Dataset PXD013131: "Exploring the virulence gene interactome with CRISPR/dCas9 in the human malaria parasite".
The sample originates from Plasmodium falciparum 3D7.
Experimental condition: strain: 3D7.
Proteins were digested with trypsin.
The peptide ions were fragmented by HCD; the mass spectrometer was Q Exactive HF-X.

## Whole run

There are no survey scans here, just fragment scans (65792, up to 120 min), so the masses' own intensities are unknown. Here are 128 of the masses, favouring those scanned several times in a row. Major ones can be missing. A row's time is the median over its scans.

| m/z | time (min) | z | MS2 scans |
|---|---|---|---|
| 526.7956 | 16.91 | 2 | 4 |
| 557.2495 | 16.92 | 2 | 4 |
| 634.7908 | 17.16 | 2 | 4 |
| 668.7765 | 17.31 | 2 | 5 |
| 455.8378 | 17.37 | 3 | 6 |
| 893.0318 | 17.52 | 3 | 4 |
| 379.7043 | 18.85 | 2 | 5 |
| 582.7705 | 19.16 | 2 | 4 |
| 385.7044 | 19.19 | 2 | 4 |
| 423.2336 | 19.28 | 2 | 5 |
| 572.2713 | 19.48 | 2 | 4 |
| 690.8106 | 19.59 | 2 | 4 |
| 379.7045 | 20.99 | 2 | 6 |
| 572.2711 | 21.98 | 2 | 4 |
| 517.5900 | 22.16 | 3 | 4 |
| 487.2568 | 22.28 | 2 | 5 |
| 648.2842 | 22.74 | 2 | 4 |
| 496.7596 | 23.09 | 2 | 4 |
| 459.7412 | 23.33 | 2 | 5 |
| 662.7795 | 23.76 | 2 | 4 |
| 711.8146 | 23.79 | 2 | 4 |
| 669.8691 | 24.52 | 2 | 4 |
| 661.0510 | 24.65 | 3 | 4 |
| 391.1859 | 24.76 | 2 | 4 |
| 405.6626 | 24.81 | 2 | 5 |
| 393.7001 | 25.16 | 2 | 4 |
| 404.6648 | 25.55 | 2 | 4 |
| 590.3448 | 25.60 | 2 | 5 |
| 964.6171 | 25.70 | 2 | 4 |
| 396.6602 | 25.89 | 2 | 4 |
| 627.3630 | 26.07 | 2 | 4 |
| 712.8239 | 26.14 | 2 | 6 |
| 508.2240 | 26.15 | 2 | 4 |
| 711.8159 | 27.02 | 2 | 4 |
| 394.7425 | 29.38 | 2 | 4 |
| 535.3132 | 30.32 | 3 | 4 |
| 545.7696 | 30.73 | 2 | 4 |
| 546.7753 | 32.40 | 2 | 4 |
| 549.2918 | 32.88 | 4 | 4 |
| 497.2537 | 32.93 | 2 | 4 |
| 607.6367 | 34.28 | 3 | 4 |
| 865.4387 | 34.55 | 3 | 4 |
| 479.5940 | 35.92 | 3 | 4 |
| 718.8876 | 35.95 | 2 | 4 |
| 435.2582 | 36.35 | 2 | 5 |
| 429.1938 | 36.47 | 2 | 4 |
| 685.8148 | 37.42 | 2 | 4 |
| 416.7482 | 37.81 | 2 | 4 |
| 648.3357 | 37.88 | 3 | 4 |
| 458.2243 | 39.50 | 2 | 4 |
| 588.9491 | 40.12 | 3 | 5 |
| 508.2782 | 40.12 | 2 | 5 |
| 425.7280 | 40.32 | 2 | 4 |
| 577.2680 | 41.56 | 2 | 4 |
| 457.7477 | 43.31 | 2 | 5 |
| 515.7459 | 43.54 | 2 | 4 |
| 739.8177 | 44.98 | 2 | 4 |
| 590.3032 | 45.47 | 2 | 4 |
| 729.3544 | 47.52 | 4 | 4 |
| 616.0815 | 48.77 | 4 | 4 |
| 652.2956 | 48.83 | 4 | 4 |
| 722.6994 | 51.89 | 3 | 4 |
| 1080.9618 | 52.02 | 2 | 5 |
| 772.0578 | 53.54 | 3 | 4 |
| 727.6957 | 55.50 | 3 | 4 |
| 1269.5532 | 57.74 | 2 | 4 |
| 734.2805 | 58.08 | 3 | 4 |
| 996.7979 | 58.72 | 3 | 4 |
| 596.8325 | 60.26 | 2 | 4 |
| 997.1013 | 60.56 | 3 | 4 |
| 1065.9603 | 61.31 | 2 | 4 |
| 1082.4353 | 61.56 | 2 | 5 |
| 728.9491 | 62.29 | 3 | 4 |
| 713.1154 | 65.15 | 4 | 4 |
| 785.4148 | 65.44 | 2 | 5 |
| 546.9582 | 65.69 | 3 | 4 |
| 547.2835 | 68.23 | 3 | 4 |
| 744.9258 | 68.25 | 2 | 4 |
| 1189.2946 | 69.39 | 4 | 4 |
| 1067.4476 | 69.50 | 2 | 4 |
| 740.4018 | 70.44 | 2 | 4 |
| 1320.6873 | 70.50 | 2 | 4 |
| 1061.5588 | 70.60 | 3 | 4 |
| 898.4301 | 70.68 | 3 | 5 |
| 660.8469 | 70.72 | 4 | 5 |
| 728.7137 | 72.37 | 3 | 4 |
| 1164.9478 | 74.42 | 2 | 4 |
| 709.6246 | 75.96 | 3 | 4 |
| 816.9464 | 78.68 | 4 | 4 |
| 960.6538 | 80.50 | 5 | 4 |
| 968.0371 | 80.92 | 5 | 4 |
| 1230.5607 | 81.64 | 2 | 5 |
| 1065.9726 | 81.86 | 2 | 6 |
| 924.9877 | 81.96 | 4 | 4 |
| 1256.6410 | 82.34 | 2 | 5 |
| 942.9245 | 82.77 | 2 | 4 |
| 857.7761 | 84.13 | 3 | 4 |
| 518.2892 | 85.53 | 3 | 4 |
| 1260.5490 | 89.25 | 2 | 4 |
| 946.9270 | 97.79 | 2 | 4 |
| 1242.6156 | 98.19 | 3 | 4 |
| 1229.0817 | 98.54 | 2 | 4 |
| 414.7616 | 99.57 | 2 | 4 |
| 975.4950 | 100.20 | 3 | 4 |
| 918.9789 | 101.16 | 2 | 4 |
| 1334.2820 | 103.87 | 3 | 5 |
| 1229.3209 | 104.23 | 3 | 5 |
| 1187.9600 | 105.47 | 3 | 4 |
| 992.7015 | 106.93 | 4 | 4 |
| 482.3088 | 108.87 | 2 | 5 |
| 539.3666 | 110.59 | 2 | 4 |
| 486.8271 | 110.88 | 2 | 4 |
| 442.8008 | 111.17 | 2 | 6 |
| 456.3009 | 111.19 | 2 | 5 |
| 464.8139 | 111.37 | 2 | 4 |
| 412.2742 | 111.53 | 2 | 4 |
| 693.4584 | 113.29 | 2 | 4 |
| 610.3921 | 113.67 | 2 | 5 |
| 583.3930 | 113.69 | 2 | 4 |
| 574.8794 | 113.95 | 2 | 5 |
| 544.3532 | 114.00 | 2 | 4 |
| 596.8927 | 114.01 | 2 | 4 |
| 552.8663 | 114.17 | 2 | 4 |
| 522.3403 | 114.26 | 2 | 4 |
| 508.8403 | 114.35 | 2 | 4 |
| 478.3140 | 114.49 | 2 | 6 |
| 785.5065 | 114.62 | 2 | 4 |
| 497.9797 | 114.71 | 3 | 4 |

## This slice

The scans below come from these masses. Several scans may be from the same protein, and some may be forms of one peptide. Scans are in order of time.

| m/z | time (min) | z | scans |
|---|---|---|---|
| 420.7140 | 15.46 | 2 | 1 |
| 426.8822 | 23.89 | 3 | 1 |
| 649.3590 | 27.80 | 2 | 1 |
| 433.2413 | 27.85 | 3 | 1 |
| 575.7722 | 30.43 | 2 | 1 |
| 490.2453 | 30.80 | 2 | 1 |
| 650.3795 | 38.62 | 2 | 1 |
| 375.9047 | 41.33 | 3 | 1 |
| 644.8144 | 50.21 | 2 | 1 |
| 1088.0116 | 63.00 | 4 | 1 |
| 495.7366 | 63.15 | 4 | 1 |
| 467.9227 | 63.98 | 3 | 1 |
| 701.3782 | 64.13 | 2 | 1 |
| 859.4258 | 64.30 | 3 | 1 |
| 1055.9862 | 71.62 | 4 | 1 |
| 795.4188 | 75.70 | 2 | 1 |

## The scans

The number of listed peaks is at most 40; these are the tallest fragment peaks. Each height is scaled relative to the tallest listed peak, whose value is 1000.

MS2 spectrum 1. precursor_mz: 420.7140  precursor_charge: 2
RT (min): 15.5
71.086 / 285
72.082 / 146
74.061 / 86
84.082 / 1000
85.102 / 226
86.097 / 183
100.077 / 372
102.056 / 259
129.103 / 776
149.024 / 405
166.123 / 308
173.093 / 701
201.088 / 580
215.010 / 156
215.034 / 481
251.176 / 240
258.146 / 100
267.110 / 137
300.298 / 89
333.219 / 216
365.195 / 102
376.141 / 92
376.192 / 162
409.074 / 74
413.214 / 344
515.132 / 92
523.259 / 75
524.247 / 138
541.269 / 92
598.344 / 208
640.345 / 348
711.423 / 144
Assignment: AEVQHEK (confidence 90%)
Source protein: Mitochondrial acidic protein MAM33, putative (PF3D7_1434800, Q8ILB6)
Assigned peaks:
72.082  imm(V)
84.082  imm(K-NH3)
102.056  imm(E)
129.103  y1-H2O
173.093  a2
201.088  b2
258.146  y2-H2O
365.195  int(VQH)
376.192  y6-H2O++
413.214  y3
523.259  y4-H2O
524.247  y4-NH3
541.269  y4
640.345  y5

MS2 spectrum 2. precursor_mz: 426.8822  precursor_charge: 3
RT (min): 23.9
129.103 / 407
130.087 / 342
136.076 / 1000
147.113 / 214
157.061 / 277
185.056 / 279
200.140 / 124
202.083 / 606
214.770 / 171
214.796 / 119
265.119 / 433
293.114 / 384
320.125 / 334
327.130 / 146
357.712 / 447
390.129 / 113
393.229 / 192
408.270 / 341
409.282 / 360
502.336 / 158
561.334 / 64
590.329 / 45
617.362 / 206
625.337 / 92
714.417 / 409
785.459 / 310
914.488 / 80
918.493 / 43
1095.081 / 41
Assignment: SNYEAPDNIKK (confidence 99%)
Source protein: Mitochondrial acidic protein MAM33, putative (PF3D7_1434800, Q8ILB6)
Assigned peaks:
129.103  y1-H2O
130.087  y1-NH3
136.076  imm(Y)
147.113  y1
185.056  b2-NH3
202.083  b2
265.119  int(YE-CO)
293.114  int(YE)
327.130  int(PDN)
357.712  y6++
393.229  y7++
502.336  y4
617.362  y5
714.417  y6
785.459  y7
914.488  y8

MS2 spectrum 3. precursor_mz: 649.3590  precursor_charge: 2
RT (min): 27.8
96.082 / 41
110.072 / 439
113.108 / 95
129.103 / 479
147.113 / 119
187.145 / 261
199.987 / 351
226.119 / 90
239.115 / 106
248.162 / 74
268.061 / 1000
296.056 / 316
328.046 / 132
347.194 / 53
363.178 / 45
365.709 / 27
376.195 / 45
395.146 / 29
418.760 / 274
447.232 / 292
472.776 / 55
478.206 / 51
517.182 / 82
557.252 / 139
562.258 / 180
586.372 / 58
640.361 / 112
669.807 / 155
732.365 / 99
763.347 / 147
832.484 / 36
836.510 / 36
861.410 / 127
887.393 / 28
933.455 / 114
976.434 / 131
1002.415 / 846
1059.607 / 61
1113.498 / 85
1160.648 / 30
Assignment: HTNILKDDITK (confidence 90%)
Source protein: Rhoptry protein (PF3D7_1229300, Q8I5C6)
Assigned peaks:
110.072  imm(H)
129.103  y1-H2O
147.113  y1
239.115  b2
248.162  y2
640.361  precursor-H2O++
832.484  y7
1059.607  y9
1160.648  y10

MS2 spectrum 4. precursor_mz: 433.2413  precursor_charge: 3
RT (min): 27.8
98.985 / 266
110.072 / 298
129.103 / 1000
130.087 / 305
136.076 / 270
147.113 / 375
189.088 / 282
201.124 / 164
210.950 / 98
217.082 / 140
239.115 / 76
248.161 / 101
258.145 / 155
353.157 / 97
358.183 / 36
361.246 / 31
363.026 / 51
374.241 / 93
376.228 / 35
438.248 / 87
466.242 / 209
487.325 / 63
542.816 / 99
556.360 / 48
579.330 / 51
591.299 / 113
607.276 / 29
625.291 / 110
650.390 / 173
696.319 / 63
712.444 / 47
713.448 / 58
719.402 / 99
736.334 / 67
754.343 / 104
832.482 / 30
The same neutral mass as scan 3, at another charge and at about the same time. The peaks in common include that scan's b2, y1, y2 and y7.
Assignment: HTNILKDDITK (confidence 99%)
Source protein: Rhoptry protein (PF3D7_1229300, Q8I5C6)
Assigned peaks:
110.072  imm(H)
129.103  y1-H2O
130.087  y1-NH3
147.113  y1
239.115  b2
248.161  y2
353.157  b3
361.246  y3
438.248  a4
466.242  b4
579.330  b5
591.299  y5
719.402  y6
832.482  y7

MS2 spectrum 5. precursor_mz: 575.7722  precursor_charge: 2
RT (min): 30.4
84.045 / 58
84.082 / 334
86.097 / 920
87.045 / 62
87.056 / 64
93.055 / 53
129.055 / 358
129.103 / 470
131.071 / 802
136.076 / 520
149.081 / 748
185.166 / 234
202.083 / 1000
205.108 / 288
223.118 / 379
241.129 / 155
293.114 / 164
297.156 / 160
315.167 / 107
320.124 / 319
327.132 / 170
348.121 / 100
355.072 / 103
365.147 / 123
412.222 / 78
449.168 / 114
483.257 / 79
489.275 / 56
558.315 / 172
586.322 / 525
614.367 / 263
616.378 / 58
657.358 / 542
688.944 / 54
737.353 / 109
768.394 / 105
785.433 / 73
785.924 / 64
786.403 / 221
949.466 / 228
Relative to scan 2, this peptide measures about 128.09 Da lighter. The peaks in common include scan 2's b2. Moved by the same mass: scan 2's y6 to 586.322 (y5 here), y7 to 657.358 (y6 here), y8 to 786.403 (y7 here).
Assignment: SNYEAPDNIK (confidence 99%)
Source protein: Mitochondrial acidic protein MAM33, putative (PF3D7_1434800, Q8ILB6)
Assigned peaks:
84.045  imm(E-H2O)
84.082  imm(K-NH3)
86.097  imm(L/I)
87.056  imm(N)
129.103  y1-H2O
136.076  imm(Y)
202.083  b2
293.114  int(YE)
327.132  int(PDN)
348.121  b3-NH3
365.147  b3
586.322  y5
657.358  y6
768.394  y7-H2O
786.403  y7
949.466  y8

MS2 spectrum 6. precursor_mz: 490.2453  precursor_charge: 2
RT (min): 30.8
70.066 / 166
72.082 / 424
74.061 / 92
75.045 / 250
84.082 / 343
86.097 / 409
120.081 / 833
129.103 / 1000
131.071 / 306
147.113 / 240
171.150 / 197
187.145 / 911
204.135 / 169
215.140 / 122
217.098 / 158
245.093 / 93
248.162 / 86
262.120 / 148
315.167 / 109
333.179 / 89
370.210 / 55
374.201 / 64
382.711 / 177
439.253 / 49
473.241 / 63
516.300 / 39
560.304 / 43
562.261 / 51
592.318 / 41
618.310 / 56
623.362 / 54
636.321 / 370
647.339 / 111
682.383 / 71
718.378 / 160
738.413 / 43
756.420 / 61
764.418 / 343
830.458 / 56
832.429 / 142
Assignment: FNASNIEGK (confidence 99%)
Source protein: NADH-cytochrome b5 reductase, putative (PF3D7_1367500, Q8ID33)
Assigned peaks:
84.082  imm(K-NH3)
86.097  imm(L/I)
120.081  imm(F)
129.103  y1-H2O
147.113  y1
204.135  y2
245.093  b2-NH3
262.120  b2
315.167  y3-H2O
333.179  y3
560.304  y5
647.339  y6
718.378  y7

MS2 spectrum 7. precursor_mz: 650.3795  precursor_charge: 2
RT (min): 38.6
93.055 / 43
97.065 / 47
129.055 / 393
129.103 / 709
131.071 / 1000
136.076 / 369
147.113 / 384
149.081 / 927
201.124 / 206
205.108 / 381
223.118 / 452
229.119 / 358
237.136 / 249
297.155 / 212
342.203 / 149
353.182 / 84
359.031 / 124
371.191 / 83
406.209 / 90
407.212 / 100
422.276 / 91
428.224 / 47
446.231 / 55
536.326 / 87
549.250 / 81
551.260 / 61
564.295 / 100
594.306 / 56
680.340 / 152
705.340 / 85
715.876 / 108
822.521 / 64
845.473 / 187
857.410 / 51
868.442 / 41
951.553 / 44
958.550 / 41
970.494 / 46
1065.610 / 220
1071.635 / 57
Assignment: VELIKEEQALK (confidence 90%)
Source protein: protein-synthesizing GTPase (PF3D7_1410600, Q8ILY9)
Assigned peaks:
129.103  y1-H2O
147.113  y1
201.124  a2
229.119  b2
342.203  b3
536.326  y9++
845.473  y7
958.550  y8
1071.635  y9

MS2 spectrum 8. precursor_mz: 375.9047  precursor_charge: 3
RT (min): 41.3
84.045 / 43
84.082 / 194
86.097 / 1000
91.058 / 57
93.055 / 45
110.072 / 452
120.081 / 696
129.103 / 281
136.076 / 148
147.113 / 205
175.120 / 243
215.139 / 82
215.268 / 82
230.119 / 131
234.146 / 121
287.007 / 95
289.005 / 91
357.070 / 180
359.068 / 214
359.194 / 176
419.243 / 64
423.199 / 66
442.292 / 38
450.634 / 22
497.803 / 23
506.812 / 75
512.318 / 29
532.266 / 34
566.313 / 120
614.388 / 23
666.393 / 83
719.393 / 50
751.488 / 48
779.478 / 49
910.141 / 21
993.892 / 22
Assignment: IEIRPGIISK (confidence 99%)
Source protein: protein-synthesizing GTPase (PF3D7_1410600, Q8ILY9)
Assigned peaks:
84.045  imm(E-H2O)
84.082  imm(K-NH3)
86.097  imm(L/I)
129.103  y1-H2O
147.113  y1
215.139  a2
234.146  y2
442.292  y8++
497.803  y9-H2O++
506.812  y9++
512.318  b4
614.388  y6
666.393  b6
751.488  a7
779.478  b7

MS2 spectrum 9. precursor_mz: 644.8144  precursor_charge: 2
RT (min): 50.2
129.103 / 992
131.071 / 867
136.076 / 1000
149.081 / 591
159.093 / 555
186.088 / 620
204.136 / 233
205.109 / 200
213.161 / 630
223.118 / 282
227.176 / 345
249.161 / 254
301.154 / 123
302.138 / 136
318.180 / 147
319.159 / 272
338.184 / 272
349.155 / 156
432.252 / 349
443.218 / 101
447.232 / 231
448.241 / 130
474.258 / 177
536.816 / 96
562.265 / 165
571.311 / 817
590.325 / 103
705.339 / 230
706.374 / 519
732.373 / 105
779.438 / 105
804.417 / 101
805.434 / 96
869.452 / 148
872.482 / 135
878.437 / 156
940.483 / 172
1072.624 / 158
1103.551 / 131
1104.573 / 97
Assignment: GQYAYPSEFVK (confidence 80%)
Source protein: Bromodomain protein 1 (PF3D7_1033700, Q8IJ72), if the peptide is right
Assigned peaks:
129.103  y1-H2O
136.076  imm(Y)
186.088  b2
349.155  b3
706.374  y6
869.452  y7
940.483  y8
1103.551  y9

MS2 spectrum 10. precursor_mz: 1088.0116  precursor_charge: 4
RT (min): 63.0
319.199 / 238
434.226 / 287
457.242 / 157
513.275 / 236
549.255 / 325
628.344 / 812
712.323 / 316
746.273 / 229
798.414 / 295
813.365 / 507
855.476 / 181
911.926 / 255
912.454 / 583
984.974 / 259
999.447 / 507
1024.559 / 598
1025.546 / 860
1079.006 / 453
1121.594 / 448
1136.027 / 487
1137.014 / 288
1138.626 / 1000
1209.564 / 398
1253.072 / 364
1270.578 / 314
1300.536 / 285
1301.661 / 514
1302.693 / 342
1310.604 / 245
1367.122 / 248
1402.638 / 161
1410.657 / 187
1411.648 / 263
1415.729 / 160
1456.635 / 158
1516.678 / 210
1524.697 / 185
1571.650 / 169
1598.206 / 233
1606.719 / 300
Assignment: KNVDNNLNLLYNNSNNSFNSTFNQNQTDHENLPEQVR (confidence 90%)
Source protein: Rhoptry protein (PF3D7_1229300, Q8I5C6)
Assigned peaks:
457.242  b4
513.275  b9++
628.344  y5
798.414  b7
855.476  y7
912.454  b8
984.974  y16++
1025.546  b9
1079.006  y18++
1121.594  b10-NH3
1136.027  y19++
1138.626  b10
1209.564  y20++
1253.072  y21++
1367.122  y23++
1410.657  y24++
1415.729  b12
1524.697  y26++

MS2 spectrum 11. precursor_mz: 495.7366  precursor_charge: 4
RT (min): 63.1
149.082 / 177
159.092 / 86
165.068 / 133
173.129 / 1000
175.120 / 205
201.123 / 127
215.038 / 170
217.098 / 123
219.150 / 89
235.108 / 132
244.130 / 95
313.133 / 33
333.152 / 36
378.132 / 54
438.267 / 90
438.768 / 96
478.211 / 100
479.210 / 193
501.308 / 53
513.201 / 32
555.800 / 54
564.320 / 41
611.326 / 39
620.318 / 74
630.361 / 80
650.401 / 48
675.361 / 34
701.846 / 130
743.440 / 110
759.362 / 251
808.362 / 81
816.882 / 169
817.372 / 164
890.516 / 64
Assignment: SIFDDYENRFENFKR (confidence 99%)
Source protein: NADH-cytochrome b5 reductase, putative (PF3D7_1367500, Q8ID33)
Assigned peaks:
173.129  a2
175.120  y1
201.123  b2
378.132  int(FDD)
555.800  y8++
564.320  y4
620.318  y9++
675.361  y5-H2O
701.846  y10++
759.362  y11++
808.362  y12-NH3++
816.882  y12++

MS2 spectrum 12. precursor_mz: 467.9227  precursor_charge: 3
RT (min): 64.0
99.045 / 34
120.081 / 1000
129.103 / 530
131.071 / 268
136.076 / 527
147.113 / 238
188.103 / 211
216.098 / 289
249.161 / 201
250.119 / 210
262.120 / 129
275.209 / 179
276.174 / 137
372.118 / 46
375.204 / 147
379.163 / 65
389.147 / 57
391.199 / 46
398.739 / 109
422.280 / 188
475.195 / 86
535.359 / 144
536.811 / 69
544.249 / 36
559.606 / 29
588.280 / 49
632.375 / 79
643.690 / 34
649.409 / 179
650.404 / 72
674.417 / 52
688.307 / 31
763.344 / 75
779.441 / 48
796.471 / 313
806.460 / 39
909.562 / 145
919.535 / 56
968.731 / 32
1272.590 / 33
Assignment: NTNYLFNLFKK (confidence 99%)
Source protein: Rhoptry protein (PF3D7_1229300, Q8I5C6)
Assigned peaks:
120.081  imm(F)
129.103  y1-H2O
136.076  imm(Y)
147.113  y1
188.103  a2
216.098  b2
262.120  int(FN)
275.209  y2
276.174  int(FK)
375.204  int(LFN)
379.163  int(TNY)
391.199  int(NYL)
398.739  y6++
422.280  y3
475.195  b4-H2O
535.359  y4
536.811  y8++
588.280  b5-H2O
632.375  y5-NH3
649.409  y5
779.441  y6-NH3
796.471  y6
909.562  y7

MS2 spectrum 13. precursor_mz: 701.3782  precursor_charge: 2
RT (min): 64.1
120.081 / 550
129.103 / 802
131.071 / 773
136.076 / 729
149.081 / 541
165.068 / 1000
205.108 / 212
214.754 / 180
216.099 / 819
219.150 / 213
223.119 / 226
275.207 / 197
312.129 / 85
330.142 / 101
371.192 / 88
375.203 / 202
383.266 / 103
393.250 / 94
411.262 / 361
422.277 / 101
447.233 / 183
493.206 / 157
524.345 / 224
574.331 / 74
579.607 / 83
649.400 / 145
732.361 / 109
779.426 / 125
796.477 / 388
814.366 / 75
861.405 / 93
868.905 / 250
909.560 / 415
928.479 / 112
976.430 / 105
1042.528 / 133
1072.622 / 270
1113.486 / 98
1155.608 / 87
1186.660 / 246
The same neutral mass as scan 12, at another charge and at about the same time. Shared peaks include scan 12's b2, y2, y3, y5, y6 and y7.
Assignment: NTNYLFNLFKK (confidence 99%)
Source protein: Rhoptry protein (PF3D7_1229300, Q8I5C6)
Assigned peaks:
120.081  imm(F)
129.103  y1-H2O
136.076  imm(Y)
216.099  b2
275.207  y2
312.129  b3-H2O
330.142  b3
375.203  int(LFN)
422.277  y3
493.206  b4
649.400  y5
796.477  y6
909.560  y7
1072.622  y8
1186.660  y9

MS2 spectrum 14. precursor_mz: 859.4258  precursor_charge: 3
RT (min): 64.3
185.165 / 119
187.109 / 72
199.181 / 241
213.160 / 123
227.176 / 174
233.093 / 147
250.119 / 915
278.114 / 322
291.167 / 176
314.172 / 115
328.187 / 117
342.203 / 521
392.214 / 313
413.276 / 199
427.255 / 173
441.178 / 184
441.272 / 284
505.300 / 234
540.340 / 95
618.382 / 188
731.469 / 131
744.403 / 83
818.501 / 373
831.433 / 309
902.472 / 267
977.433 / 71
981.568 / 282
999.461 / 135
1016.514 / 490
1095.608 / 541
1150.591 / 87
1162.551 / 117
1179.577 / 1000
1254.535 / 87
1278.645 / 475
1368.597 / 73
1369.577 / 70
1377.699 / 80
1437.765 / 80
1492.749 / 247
Assignment: NYYENNKNVDNINYSLLLTSGK (confidence 99%)
Source protein: Rhoptry protein (PF3D7_1229300, Q8I5C6)
Assigned peaks:
187.109  y2-NH3
199.181  int(LL-CO)
227.176  int(LL)
250.119  a2
278.114  b2
291.167  y3
392.214  y4
441.178  b3
505.300  y5
618.382  y6
731.469  y7
818.501  y8
981.568  y9
1095.608  y10
1254.535  b10
1368.597  b11
1437.765  y13

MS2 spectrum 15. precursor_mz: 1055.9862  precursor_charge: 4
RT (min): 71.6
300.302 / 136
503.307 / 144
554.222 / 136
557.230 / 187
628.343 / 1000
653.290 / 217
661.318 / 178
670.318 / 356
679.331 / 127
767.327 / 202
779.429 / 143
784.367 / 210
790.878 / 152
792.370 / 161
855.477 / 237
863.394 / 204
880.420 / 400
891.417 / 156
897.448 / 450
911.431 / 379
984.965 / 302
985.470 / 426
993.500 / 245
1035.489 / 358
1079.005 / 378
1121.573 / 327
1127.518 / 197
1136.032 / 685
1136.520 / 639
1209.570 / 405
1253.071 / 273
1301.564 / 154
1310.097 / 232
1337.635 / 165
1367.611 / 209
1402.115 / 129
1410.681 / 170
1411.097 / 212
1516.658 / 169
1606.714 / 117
Compared with scan 10, the neutral mass is about 128.10 Da lighter. The peaks in common include that scan's y5, y7, y16++, y18++, y19++, y20++ and y21++. Moved by the same mass: that scan's b7 to 670.318 (b6 here), b8 to 784.367 (b7 here), b9 to 897.448 (b8 here).
Assignment: NVDNNLNLLYNNSNNSFNSTFNQNQTDHENLPEQVR (confidence 90%)
Source protein: Rhoptry protein (PF3D7_1229300, Q8I5C6)
Assigned peaks:
557.230  b5
628.343  y5
653.290  b6-NH3
670.318  b6
767.327  b7-NH3
784.367  b7
855.477  y7
880.420  b8-NH3
897.448  b8
911.431  y15++
984.965  y16++
985.470  y16++ 13C
993.500  b9-NH3
1035.489  y17++
1079.005  y18++
1121.573  y9
1127.518  y19-NH3++
1136.032  y19++
1209.570  y20++
1253.071  y21++
1310.097  y22++
1337.635  y11
1402.115  y24-NH3++

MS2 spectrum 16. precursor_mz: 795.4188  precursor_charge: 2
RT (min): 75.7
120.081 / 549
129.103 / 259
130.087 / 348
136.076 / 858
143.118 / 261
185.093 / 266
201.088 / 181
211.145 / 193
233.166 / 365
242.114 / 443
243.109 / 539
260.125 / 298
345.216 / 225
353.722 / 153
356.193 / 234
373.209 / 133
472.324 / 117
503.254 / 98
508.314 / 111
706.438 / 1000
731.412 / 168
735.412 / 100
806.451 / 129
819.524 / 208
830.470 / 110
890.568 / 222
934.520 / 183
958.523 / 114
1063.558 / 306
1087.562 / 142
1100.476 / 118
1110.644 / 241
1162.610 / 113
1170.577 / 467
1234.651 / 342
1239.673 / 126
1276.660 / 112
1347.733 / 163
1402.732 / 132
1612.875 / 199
Assignment: NQIFEQVSENLLR (confidence 99%)
Source protein: WW domain-containing protein (PF3D7_1111200, Q8IIQ0)
Assigned peaks:
120.081  imm(F)
243.109  b2
356.193  b3
503.254  b4
731.412  y6
830.470  y7
958.523  y8
1087.562  y9
1234.651  y10
1347.733  y11

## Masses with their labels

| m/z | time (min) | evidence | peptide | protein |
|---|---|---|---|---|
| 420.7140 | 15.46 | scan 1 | AEVQHEK | Mitochondrial acidic protein MAM33, putative (Q8ILB6) |
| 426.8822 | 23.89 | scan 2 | SNYEAPDNIKK | Mitochondrial acidic protein MAM33, putative (Q8ILB6) |
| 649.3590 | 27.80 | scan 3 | HTNILKDDITK | Rhoptry protein (Q8I5C6) |
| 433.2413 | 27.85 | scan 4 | HTNILKDDITK | Rhoptry protein (Q8I5C6) |
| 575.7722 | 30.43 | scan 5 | SNYEAPDNIK | Mitochondrial acidic protein MAM33, putative (Q8ILB6) |
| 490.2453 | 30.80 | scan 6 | FNASNIEGK | NADH-cytochrome b5 reductase, putative (Q8ID33) |
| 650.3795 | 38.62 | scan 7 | VELIKEEQALK | protein-synthesizing GTPase (Q8ILY9) |
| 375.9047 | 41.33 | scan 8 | IEIRPGIISK | protein-synthesizing GTPase (Q8ILY9) |
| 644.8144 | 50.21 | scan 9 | GQYAYPSEFVK (uncertain) | Bromodomain protein 1 (Q8IJ72), if the peptide is right |
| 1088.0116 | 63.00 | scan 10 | KNVDNNLNLLYNNSNNSFNSTFNQNQTDHENLPEQVR | Rhoptry protein (Q8I5C6) |
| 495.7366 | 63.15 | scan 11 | SIFDDYENRFENFKR | NADH-cytochrome b5 reductase, putative (Q8ID33) |
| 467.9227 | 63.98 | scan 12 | NTNYLFNLFKK | Rhoptry protein (Q8I5C6) |
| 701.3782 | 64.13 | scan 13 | NTNYLFNLFKK | Rhoptry protein (Q8I5C6) |
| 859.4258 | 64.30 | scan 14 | NYYENNKNVDNINYSLLLTSGK | Rhoptry protein (Q8I5C6) |
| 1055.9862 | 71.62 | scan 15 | NVDNNLNLLYNNSNNSFNSTFNQNQTDHENLPEQVR | Rhoptry protein (Q8I5C6) |
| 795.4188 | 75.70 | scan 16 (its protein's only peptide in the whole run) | NQIFEQVSENLLR | WW domain-containing protein (Q8IIQ0) (rests on one peptide) |

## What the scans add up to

- Scans 1, 2 and 5: 3 peptides of Mitochondrial acidic protein MAM33, putative (PF3D7_1434800, Q8ILB6). These scans cover residues 75-92 of its 252 residues.
- Scans 3, 4, 10, 12, 13, 14 and 15: 5 peptides of Rhoptry protein (PF3D7_1229300, Q8I5C6). These scans cover residues 161-182, 313-349 and 553-574 of its 990 residues.
- Scans 6 and 11: 2 peptides of NADH-cytochrome b5 reductase, putative (PF3D7_1367500, Q8ID33). These scans cover residues 118-126 and 272-286 of its 362 residues.
- Scans 7 and 8: 2 peptides of protein-synthesizing GTPase (PF3D7_1410600, Q8ILY9). These scans cover residues 186-196 and 288-297 of its 465 residues.